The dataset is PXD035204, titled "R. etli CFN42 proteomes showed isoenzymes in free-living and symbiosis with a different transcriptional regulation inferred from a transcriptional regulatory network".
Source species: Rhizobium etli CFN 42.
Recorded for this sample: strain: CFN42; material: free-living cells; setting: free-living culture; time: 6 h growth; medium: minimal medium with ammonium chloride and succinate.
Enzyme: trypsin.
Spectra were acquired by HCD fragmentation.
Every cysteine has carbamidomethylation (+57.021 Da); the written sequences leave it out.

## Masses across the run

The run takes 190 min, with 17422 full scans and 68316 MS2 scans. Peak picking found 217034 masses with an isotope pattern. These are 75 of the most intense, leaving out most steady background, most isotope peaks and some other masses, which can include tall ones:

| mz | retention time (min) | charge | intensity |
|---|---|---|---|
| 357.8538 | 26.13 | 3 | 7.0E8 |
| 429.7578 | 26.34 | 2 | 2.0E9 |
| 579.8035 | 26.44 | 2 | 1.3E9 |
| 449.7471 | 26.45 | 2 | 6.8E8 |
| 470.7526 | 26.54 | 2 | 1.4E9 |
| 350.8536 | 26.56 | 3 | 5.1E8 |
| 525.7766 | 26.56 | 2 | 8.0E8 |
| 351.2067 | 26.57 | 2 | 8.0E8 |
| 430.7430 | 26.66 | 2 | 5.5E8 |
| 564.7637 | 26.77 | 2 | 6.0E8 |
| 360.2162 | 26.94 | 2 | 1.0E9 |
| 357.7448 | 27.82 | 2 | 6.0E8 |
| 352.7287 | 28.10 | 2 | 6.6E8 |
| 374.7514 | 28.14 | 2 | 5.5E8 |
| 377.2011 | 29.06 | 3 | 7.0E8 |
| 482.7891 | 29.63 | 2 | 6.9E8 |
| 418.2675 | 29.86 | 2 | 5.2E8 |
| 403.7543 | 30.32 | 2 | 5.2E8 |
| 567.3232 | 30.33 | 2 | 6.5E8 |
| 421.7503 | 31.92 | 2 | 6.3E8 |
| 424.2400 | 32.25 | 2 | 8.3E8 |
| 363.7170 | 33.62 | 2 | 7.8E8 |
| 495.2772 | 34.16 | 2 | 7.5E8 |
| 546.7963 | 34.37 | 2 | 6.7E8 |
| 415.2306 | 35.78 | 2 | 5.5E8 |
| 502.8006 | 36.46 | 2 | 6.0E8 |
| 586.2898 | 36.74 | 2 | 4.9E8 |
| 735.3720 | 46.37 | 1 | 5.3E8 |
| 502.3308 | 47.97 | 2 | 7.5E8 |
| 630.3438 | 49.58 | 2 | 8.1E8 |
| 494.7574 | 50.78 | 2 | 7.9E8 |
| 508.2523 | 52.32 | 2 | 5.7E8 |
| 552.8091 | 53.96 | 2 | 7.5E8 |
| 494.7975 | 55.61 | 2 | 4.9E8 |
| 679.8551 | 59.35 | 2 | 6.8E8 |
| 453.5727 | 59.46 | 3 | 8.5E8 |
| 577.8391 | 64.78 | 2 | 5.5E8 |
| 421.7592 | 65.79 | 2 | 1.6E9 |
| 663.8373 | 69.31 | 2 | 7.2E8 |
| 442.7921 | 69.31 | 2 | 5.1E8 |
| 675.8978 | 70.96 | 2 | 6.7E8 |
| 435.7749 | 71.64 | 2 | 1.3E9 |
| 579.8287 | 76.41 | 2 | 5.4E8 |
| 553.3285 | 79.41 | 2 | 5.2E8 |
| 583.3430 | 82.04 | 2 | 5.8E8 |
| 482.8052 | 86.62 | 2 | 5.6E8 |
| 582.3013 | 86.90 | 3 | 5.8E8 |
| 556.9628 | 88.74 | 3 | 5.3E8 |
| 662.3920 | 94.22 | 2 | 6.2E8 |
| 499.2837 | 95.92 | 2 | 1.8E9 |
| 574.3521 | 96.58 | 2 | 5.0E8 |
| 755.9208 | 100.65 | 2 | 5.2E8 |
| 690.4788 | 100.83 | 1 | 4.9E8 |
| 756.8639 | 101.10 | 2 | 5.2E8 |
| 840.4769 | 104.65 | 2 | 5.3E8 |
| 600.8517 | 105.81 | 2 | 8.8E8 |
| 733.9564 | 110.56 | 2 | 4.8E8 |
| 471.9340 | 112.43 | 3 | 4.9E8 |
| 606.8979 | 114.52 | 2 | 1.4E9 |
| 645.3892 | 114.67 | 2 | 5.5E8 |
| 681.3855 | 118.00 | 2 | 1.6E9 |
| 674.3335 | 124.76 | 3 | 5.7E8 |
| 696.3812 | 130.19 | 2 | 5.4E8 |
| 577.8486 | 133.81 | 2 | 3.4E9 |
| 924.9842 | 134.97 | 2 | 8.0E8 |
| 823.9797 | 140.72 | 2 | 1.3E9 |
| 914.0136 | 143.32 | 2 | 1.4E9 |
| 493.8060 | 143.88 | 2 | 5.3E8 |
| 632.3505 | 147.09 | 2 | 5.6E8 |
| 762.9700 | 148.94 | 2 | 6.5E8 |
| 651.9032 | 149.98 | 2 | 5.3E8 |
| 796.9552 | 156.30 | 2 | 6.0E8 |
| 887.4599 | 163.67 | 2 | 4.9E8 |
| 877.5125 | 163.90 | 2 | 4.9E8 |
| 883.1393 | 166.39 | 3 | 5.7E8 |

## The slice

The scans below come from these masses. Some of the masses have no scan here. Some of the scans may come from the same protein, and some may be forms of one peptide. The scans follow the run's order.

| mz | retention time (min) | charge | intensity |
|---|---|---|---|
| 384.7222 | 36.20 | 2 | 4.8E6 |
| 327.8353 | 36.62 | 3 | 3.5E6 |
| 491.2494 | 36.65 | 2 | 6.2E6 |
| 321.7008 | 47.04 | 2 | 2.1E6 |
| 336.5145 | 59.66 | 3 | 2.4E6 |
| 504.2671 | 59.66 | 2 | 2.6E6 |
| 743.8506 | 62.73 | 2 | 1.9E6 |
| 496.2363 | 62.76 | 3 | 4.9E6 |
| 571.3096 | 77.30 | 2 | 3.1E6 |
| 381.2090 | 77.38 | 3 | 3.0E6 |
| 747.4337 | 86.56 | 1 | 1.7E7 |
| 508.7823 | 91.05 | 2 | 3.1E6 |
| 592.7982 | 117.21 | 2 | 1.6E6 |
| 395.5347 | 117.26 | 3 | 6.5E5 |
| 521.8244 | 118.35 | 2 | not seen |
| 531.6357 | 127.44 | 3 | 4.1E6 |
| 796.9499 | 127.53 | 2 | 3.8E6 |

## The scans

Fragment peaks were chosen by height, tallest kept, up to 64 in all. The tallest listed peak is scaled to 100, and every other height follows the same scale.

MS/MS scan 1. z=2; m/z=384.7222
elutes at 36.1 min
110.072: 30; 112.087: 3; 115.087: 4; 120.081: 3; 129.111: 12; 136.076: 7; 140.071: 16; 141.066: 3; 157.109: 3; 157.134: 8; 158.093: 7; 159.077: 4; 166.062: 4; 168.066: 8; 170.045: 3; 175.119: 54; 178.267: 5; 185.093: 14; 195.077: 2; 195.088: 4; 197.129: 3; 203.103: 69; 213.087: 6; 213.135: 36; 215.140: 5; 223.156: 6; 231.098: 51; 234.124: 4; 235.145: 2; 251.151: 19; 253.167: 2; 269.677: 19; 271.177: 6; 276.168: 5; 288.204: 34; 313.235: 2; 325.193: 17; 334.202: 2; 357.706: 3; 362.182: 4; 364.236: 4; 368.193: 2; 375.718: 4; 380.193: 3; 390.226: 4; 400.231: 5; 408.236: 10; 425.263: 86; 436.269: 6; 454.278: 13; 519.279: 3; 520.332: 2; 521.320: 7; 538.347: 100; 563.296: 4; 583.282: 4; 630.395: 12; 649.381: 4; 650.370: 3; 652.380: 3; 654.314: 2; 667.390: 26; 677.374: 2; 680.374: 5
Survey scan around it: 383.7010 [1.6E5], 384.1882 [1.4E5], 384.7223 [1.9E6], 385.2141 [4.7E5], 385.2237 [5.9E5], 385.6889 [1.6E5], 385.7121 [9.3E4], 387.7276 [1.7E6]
Peptide: APQPSLR, 0.80
Protein: Polar amino acid transport system permease protein (GGE46_002049, A0A7W6ZGE4), if the peptide is right
What each peak is: immonium R-17 112.087, y1-18 157.109, y1-17 158.093, y1 175.119, y2-17 271.177, y2 288.204, parent-18(2+) 375.718, y4-18 454.278, y6-17 680.374

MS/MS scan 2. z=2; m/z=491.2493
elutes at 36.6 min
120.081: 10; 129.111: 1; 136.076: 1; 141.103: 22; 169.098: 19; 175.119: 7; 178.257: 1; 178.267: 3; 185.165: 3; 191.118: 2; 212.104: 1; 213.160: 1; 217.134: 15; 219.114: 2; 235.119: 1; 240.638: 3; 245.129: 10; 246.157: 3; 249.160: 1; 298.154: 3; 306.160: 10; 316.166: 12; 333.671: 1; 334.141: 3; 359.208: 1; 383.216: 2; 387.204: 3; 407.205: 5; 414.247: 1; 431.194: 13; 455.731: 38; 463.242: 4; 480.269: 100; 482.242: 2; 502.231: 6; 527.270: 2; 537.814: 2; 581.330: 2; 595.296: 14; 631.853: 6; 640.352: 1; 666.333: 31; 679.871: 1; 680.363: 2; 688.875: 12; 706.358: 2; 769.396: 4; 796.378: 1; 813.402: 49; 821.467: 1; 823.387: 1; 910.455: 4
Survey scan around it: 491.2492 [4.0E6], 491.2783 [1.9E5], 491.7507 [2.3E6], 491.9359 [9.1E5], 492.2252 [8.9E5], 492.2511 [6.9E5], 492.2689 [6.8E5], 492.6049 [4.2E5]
Peptide: APFADPHAR, 0.99
Protein: L-ribulokinase protein (rtlK, Q2K6L9)
What each peak is: immonium F 120.081, a2 141.103, b2 169.098, y1 175.119, internal FA-28 191.118, internal PF-28 217.134, internal FA 219.114, internal PH 235.119, y4(2+) 240.638, internal PF 245.129, y2 246.157, y5(2+) 298.154, b3 316.166, y6(2+) 333.671, internal FAD 334.141, a4 359.208, y3 383.216, b4 387.204, y7(2+) 407.205, internal PFAD 431.194, y8(2+) 455.731, y4-17 463.242, y4 480.269, parent-18(2+) 482.242, b5 502.231, y5 595.296, y6 666.333, y7-17 796.378, y7 813.402, y8 910.455

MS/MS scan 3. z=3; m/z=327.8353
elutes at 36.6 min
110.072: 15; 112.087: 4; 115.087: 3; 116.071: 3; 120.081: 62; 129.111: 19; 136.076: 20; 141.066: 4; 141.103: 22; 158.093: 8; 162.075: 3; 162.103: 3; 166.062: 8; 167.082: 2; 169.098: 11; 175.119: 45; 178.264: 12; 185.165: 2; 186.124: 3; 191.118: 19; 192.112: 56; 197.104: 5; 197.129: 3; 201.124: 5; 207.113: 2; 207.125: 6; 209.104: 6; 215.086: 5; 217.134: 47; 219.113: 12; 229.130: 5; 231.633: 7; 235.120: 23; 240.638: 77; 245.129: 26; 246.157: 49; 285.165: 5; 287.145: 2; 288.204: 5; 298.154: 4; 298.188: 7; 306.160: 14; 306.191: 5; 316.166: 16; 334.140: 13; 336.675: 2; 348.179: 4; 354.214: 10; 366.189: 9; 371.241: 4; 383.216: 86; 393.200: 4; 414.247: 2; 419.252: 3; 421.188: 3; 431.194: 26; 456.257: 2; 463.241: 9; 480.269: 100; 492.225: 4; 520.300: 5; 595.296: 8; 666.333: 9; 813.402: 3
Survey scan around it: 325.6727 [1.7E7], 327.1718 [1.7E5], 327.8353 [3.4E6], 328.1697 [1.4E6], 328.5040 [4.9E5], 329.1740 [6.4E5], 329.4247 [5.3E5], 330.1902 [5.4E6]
Same neutral mass as scan 2, at another charge and at about the same time. The peaks in common include scan 2's y2, y3, y4, y4(2+), y5, y5(2+), y6 and y7.
Peptide: APFADPHAR, 0.99
Protein: L-ribulokinase protein (rtlK, Q2K6L9)
What each peak is: immonium H 110.072, immonium R-17 112.087, immonium F 120.081, a2 141.103, y1-17 158.093, b2 169.098, y1 175.119, internal FA-28 191.118, y3(2+) 192.112, internal PH-28 207.125, internal HA 209.104, internal PF-28 217.134, internal FA 219.113, y2-17 229.130, internal PH 235.120, y4(2+) 240.638, internal PF 245.129, y2 246.157, y5(2+) 298.154, b3 316.166, internal FAD 334.140, y3-17 366.189, y3 383.216, internal PFAD 431.194, y4-17 463.241, y4 480.269, y5 595.296, y6 666.333, y7 813.402

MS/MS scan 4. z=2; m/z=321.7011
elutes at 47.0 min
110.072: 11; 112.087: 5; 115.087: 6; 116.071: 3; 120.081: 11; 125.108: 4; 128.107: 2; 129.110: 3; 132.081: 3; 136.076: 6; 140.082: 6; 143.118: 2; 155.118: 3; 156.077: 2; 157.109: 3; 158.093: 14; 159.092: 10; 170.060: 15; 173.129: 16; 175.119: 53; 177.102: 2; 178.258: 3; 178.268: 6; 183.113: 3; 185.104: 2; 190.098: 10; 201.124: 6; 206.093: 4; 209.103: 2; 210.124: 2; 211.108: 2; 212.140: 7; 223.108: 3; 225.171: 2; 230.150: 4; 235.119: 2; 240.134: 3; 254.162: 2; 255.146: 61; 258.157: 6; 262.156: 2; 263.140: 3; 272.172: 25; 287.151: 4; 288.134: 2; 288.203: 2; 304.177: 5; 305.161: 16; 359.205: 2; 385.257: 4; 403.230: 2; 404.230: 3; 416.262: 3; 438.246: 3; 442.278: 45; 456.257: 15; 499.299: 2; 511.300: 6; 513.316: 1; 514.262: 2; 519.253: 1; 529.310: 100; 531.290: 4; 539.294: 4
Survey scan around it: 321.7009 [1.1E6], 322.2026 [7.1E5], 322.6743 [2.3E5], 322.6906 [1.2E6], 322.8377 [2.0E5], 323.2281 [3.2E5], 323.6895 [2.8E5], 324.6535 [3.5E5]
Peptide: not identified

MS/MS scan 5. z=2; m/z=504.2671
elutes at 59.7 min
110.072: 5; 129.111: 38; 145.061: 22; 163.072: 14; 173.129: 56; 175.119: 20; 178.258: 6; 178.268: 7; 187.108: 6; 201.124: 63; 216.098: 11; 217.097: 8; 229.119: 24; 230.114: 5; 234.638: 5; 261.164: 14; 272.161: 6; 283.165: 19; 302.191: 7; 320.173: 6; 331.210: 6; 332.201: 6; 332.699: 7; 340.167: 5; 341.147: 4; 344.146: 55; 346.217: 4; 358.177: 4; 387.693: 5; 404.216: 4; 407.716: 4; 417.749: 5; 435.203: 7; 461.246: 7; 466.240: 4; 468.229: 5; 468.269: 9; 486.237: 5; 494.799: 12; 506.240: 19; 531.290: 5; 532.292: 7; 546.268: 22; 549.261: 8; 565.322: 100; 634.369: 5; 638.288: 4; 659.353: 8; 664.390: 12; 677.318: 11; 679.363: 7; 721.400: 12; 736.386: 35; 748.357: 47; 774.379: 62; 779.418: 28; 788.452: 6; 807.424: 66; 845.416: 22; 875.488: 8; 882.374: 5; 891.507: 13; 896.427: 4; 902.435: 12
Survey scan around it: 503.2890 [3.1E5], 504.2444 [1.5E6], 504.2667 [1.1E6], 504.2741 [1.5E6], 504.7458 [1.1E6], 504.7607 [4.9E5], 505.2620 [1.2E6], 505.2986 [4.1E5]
Peptide: DLDVPHGVR, 0.90
Protein: Aminotransferase protein (RHE_PF00101, Q2JZJ2)
What each peak is: immonium H 110.072, y1 175.119, a2 201.124, b2 229.119, y4(2+) 234.638, y5(2+) 283.165, y3 331.210, y6(2+) 332.699, b3 344.146, y4 468.269, y5 565.322, y6 664.390, y7 779.418

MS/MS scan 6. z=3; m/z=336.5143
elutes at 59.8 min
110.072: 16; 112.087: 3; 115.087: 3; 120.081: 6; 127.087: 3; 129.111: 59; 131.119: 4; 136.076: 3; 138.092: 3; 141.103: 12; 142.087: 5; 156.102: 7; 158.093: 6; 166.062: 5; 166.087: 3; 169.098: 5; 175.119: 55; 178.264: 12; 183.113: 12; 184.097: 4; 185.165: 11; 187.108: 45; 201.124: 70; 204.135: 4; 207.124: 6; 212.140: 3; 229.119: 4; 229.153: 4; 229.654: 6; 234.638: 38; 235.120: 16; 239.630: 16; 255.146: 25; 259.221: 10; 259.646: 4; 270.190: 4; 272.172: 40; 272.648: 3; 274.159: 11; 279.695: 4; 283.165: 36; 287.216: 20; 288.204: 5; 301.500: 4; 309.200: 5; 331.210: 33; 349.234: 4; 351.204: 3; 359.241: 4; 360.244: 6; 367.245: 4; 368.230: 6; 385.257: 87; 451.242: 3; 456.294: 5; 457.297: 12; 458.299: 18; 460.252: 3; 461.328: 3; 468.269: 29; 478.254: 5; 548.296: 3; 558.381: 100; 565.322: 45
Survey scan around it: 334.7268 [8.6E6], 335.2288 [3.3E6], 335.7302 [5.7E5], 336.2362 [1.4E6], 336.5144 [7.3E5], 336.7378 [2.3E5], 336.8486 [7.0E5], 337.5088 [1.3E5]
The same neutral mass as scan 5, in a different charge state and at about the same time. Recurring here: that scan's b2, y1, y3, y4, y4(2+), y5 and y5(2+).
Peptide: DLDVPHGVR, 0.90
Protein: Aminotransferase protein (RHE_PF00101, Q2JZJ2)
What each peak is: immonium H 110.072, immonium R-17 112.087, y1-17 158.093, y1 175.119, a2 201.124, b2 229.119, y4(2+) 234.638, y5(2+) 283.165, y3 331.210, y4-17 451.242, y4 468.269, y5-17 548.296, y5 565.322

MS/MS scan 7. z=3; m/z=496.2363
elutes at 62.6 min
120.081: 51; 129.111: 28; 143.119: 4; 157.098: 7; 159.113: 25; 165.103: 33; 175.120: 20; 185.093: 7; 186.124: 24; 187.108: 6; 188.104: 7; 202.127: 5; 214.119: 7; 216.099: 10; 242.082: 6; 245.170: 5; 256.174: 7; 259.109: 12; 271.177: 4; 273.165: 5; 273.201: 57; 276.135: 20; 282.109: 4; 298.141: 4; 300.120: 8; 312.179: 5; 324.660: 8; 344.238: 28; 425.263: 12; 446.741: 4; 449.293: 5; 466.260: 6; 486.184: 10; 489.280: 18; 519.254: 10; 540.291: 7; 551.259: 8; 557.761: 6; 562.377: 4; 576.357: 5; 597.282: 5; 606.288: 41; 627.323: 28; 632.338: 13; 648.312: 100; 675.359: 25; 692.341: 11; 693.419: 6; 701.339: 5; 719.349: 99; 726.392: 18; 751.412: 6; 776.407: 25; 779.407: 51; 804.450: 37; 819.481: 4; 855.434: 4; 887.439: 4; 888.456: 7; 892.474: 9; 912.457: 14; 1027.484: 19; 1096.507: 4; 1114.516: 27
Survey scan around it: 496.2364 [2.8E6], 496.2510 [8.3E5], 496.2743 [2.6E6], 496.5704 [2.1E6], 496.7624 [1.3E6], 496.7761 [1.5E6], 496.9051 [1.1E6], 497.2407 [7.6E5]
Peptide: FQPSDGEVSDLHR, 0.99
Protein: L-ribulokinase protein (rtlK, Q2K6L9)
What each peak is: immonium F 120.081, y1 175.120, b2-17 259.109, b2 276.135, internal PSD-18 282.109, internal PSD 300.120, y2 312.179, y3 425.263, internal PSDGE 486.184, y4 540.291, y10(2+) 557.761, y11-18(2+) 597.282, y11(2+) 606.288, y5 627.323, y6 726.392, y7 855.434, y8 912.457, y9 1027.484, y10-18 1096.507, y10 1114.516

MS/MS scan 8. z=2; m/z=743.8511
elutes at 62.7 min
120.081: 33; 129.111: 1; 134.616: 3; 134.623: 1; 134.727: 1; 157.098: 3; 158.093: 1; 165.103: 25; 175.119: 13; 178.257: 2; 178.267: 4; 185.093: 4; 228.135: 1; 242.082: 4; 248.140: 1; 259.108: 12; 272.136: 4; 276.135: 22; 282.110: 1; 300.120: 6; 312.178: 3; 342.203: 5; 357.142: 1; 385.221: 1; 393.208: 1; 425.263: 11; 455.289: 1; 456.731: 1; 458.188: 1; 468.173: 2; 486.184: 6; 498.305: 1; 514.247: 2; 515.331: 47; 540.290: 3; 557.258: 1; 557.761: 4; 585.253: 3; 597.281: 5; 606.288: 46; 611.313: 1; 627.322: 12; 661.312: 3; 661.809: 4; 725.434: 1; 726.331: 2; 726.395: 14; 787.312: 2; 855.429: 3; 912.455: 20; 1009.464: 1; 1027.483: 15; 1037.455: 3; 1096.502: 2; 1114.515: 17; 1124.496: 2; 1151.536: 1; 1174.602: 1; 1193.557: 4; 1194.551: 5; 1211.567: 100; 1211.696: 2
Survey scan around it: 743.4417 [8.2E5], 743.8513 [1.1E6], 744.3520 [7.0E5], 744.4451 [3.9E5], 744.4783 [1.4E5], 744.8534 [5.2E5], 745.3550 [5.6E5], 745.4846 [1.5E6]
Same neutral mass as scan 7, in a different charge state and at about the same time. Shared peaks include that scan's y5, y6, y7, y8, y9, y10, y10(2+) and y11(2+).
Peptide: FQPSDGEVSDLHR, 0.99
Protein: L-ribulokinase protein (rtlK, Q2K6L9)
What each peak is: immonium F 120.081, internal PS-28 157.098, y1-17 158.093, y1 175.119, internal PS 185.093, a2 248.140, b2-17 259.108, b2 276.135, internal PSD-18 282.110, internal PSD 300.120, y2 312.178, internal PSDG 357.142, y3 425.263, y8(2+) 456.731, internal PSDGE 486.184, y9(2+) 514.247, y4 540.290, y10(2+) 557.761, internal PSDGEV 585.253, y11-18(2+) 597.281, y11(2+) 606.288, y5 627.322, y12-18(2+) 661.312, y12-17(2+) 661.809, y6 726.395, y7 855.429, y8 912.455, y9-18 1009.464, y9 1027.483, y10-18 1096.502, y10 1114.515, y11-18 1193.557, y11-17 1194.551, y11 1211.567

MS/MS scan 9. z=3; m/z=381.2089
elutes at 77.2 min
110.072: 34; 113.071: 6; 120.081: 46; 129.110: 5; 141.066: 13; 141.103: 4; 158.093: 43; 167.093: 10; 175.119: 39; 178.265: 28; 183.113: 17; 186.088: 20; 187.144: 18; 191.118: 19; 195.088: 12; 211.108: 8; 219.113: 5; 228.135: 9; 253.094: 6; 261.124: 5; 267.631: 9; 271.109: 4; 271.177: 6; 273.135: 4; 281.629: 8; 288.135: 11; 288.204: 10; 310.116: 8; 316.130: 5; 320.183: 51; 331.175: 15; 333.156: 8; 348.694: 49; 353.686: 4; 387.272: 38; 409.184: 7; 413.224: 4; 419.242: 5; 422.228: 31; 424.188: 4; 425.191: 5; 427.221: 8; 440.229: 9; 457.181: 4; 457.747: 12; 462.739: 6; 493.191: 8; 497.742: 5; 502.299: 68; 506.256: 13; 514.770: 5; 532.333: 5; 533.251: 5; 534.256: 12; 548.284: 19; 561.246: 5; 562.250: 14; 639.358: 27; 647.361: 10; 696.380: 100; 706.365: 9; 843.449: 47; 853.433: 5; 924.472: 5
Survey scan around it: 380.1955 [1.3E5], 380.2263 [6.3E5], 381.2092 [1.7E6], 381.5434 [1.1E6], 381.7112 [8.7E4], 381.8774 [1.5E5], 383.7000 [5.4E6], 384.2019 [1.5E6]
Peptide: INAFGHDVLR, 0.99
Protein: L-ribulokinase protein (rtlK, Q2K6L9)
What each peak is: immonium H 110.072, immonium F 120.081, y1-17 158.093, internal GH-28 167.093, y1 175.119, internal NA 186.088, internal AF-28 191.118, internal GH 195.088, b2-17 211.108, internal AF 219.113, b2 228.135, internal HD 253.094, a3 271.177, y2 288.204, internal GHD 310.116, y5(2+) 320.183, internal NAF 333.156, y6(2+) 348.694, y3 387.272, internal GHDV 409.184, y7-18(2+) 413.224, y7(2+) 422.228, internal FGHD 457.181, y8(2+) 457.747, y4 502.299, y9-17(2+) 506.256, y9(2+) 514.770, y5 639.358, y6 696.380, y7 843.449

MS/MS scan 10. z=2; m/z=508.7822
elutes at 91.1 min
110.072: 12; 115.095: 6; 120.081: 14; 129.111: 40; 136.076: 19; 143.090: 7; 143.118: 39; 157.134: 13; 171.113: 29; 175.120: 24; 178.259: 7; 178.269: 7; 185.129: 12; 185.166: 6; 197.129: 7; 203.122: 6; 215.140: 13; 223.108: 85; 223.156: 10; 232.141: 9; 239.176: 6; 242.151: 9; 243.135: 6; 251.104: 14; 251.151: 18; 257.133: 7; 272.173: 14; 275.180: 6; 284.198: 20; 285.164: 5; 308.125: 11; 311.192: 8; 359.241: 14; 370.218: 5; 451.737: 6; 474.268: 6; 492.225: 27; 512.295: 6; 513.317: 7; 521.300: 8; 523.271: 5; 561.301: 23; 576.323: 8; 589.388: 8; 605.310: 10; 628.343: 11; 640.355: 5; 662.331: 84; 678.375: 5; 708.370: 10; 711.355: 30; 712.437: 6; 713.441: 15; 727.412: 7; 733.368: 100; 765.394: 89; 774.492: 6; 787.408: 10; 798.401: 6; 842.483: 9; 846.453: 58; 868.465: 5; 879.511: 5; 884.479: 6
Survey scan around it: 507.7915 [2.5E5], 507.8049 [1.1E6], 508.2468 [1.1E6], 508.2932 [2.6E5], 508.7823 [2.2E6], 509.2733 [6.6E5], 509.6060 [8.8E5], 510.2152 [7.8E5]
Peptide: AVIAGLGMER, 0.99
Protein: L-ribulokinase protein (rtlK, Q2K6L9)
What each peak is: a2 143.118, b2 171.113, y1 175.120, internal IAG 242.151, b3 284.198, y4 492.225, y5 605.310, y6 662.331, y7 733.368, y8 846.453

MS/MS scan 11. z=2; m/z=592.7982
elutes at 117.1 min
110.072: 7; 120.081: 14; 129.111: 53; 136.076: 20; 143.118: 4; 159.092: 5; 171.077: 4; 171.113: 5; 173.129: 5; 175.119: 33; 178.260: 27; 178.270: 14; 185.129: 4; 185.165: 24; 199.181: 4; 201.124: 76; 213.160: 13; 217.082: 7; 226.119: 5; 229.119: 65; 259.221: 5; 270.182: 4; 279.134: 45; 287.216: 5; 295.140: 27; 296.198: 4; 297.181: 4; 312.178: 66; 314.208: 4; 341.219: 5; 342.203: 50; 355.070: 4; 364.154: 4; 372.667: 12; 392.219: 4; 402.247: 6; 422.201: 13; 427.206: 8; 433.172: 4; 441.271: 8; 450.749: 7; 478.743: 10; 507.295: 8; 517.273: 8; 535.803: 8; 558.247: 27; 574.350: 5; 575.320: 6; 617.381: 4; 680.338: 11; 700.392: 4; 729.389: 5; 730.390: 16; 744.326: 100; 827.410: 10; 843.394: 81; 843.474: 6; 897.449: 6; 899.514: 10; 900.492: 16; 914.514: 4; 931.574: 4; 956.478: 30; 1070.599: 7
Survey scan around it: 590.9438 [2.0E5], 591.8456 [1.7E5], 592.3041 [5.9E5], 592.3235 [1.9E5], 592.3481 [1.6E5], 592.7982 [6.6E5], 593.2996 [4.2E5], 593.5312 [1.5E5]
Peptide: DIIVWMDHR, 0.99
Protein: L-ribulokinase protein (rtlK, Q2K6L9)
What each peak is: immonium H 110.072, immonium W 159.092, y1 175.119, internal IV-28 185.165, a2 201.124, internal IV 213.160, b2 229.119, y2 312.178, a3 314.208, b3 342.203, y5-17(2+) 364.154, y5(2+) 372.667, y6(2+) 422.201, y3 427.206, b4 441.271, y7(2+) 478.743, y4 558.247, y5 744.326, y6 843.394, y7 956.478

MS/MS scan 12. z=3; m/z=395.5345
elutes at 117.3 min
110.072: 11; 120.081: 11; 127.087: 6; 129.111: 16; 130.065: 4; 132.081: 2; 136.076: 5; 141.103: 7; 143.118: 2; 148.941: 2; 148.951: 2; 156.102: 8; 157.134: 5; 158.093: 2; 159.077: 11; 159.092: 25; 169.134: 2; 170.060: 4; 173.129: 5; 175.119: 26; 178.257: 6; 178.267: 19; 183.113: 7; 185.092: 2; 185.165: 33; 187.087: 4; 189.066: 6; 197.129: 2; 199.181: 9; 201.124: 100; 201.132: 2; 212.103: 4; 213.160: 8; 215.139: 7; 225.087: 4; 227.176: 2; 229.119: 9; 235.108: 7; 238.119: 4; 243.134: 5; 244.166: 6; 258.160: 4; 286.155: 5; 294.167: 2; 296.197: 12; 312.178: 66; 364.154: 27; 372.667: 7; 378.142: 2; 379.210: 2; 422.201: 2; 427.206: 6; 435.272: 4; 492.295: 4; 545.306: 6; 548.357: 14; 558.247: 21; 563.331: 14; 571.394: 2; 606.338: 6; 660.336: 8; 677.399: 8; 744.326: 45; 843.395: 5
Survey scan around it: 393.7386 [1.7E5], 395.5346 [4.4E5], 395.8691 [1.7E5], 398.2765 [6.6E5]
Same neutral mass as scan 11, in a different charge state and at about the same time. The peaks in common include scan 11's y1, y2, y3, y4, y5, y5(2+), y6 and y6(2+).
Peptide: DIIVWMDHR, 0.99
Protein: L-ribulokinase protein (rtlK, Q2K6L9)
What each peak is: immonium H 110.072, y1-17 158.093, immonium W 159.092, y1 175.119, internal IV-28 185.165, internal II-28 199.181, a2 201.124, internal IV 213.160, internal II 227.176, b2 229.119, internal VW-28 258.160, internal VW 286.155, y2-18 294.167, y2 312.178, y5-17(2+) 364.154, y5(2+) 372.667, y6(2+) 422.201, y3 427.206, y4 558.247, y5 744.326, y6 843.395

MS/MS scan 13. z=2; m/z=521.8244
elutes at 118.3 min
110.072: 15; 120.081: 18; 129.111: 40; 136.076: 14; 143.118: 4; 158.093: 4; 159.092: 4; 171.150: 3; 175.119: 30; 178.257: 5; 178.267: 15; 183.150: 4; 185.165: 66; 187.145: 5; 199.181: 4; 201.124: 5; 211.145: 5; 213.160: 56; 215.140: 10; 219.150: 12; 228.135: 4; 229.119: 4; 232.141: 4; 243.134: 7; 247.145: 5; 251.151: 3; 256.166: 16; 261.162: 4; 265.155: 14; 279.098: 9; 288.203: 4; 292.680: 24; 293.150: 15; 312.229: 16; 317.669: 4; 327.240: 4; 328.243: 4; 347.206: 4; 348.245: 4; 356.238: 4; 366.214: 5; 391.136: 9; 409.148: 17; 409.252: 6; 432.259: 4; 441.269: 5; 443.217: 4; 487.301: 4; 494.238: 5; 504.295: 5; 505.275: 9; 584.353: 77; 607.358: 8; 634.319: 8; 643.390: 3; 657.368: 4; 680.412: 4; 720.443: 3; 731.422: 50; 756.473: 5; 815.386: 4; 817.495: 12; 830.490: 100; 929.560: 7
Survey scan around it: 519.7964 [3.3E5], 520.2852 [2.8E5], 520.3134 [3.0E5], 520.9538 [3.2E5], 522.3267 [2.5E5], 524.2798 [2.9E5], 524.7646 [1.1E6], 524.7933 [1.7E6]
Peptide: LVVFPQAIR, 0.99
Protein: Polar amino acid transport system permease protein (GGE46_002049, A0A7W6ZGE4)
What each peak is: immonium F 120.081, y1-17 158.093, y1 175.119, a2 185.165, b2 213.160, internal VF-28 219.150, internal VF 247.145, y2 288.203, y5(2+) 292.680, b3 312.229, y6(2+) 366.214, y4 487.301, y5 584.353, y6 731.422, y7 830.490, y8 929.560

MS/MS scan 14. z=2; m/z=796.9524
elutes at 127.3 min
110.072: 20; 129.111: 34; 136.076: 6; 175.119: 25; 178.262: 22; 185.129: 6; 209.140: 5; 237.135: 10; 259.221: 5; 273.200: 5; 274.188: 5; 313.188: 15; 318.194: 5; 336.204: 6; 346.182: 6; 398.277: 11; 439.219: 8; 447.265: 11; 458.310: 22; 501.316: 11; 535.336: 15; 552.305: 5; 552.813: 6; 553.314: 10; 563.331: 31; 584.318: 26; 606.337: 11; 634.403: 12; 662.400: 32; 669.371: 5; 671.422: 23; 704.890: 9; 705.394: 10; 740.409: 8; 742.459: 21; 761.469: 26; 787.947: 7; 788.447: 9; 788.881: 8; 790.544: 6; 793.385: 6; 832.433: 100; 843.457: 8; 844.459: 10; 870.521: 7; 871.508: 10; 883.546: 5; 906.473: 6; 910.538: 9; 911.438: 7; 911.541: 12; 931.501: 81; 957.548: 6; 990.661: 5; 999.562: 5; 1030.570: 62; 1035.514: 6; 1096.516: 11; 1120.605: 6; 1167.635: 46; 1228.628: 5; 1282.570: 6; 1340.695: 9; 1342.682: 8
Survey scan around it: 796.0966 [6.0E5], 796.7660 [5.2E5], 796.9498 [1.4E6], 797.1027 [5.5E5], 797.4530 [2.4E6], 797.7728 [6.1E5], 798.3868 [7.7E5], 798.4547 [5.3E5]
Peptide: LAAGLHVVPEFLGNR, 0.99
Protein: L-ribulokinase protein (rtlK, Q2K6L9)
What each peak is: immonium H 110.072, y1 175.119, b2 185.129, internal HV-28 209.140, internal HV 237.135, b4 313.188, internal HVV 336.204, y3 346.182, a6 535.336, b6 563.331, y10(2+) 584.318, y5 606.337, a7 634.403, b7 662.400, y12(2+) 669.371, y13(2+) 704.890, y13(2+)+i 705.394, y14(2+) 740.409, b8 761.469, parent-18(2+) 787.947, parent-18(2+)+i 788.447, y7 832.433, y8 931.501, y9 1030.570, y10 1167.635

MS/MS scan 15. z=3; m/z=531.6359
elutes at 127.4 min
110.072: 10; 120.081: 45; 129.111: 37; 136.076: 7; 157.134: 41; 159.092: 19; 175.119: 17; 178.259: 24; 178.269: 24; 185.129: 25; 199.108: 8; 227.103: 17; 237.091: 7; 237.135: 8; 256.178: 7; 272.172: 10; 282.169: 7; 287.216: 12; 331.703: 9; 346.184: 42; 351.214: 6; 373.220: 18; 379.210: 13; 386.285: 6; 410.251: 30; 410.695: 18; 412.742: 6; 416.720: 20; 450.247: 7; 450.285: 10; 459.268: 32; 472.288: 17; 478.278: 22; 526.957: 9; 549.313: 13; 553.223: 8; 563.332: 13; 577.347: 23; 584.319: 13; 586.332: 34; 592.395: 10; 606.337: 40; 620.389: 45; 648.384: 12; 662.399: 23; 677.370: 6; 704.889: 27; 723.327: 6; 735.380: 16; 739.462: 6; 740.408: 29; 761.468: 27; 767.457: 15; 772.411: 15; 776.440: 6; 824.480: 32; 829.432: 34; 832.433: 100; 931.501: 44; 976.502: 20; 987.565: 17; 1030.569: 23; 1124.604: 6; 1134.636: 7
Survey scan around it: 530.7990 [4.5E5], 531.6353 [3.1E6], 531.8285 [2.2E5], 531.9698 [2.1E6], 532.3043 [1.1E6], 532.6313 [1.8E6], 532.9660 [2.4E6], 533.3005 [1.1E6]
The same neutral mass as scan 14, at another charge and at about the same time. The peaks in common include that scan's y3, y5, y7, y8, y9, y10(2+), y13(2+) and y14(2+).
Peptide: LAAGLHVVPEFLGNR, 0.99
Protein: L-ribulokinase protein (rtlK, Q2K6L9)
What each peak is: immonium H 110.072, immonium F 120.081, a2 157.134, y1 175.119, b2 185.129, internal PE-28 199.108, internal PE 227.103, internal HV 237.135, b6(2+) 282.169, b7(2+) 331.703, y3 346.184, internal AGLH 379.210, y7(2+) 416.720, y4 459.268, b6 563.332, y10(2+) 584.319, y5 606.337, b7 662.399, y13(2+) 704.889, y6 735.380, y14(2+) 740.408, b8 761.468, y7 832.433, y8 931.501, b10 987.565, y9 1030.569, b11 1134.636
Looks chimeric with: RVPGPLFGWNVTPR, 3+, precursor 532.63. Ions: b2 256.178, y2 272.172, y3 373.220, b4 410.251, y4 472.288, y5 586.332, b6 620.389, b7 767.457, y6 772.411, b8 824.480, y7 829.432, y8 976.502, b10 1124.604

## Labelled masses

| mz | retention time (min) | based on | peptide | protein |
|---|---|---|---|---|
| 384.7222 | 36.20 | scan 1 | APQPSLR (uncertain) | Polar amino acid transport system permease protein (A0A7W6ZGE4), if the peptide is right |
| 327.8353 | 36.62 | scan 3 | APFADPHAR | rtlK |
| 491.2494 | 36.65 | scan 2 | APFADPHAR | rtlK |
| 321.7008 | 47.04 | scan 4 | unassigned | - |
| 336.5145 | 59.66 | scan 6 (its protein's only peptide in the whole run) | DLDVPHGVR | Aminotransferase protein (Q2JZJ2) (rests on one peptide) |
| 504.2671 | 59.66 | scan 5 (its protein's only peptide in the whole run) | DLDVPHGVR | Aminotransferase protein (Q2JZJ2) (rests on one peptide) |
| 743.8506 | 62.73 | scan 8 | FQPSDGEVSDLHR | rtlK |
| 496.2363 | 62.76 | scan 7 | FQPSDGEVSDLHR | rtlK |
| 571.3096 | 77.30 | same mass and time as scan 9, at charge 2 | INAFGHDVLR | rtlK |
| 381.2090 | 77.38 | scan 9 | INAFGHDVLR | rtlK |
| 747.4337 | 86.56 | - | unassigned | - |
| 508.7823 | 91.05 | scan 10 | AVIAGLGMER | rtlK |
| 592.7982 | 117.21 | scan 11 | DIIVWMDHR | rtlK |
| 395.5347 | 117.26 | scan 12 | DIIVWMDHR | rtlK |
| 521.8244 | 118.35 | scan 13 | LVVFPQAIR | Polar amino acid transport system permease protein (A0A7W6ZGE4) |
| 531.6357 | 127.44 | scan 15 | LAAGLHVVPEFLGNR | rtlK |
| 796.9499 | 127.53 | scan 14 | LAAGLHVVPEFLGNR | rtlK |

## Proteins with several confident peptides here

- Scans 2, 3, 7, 8, 9, 10, 11, 12, 14 and 15: 6 peptides of L-ribulokinase protein (rtlK, Q2K6L9). These scans cover residues 115-123, 131-140, 376-409 and 511-523 of its 543 residues.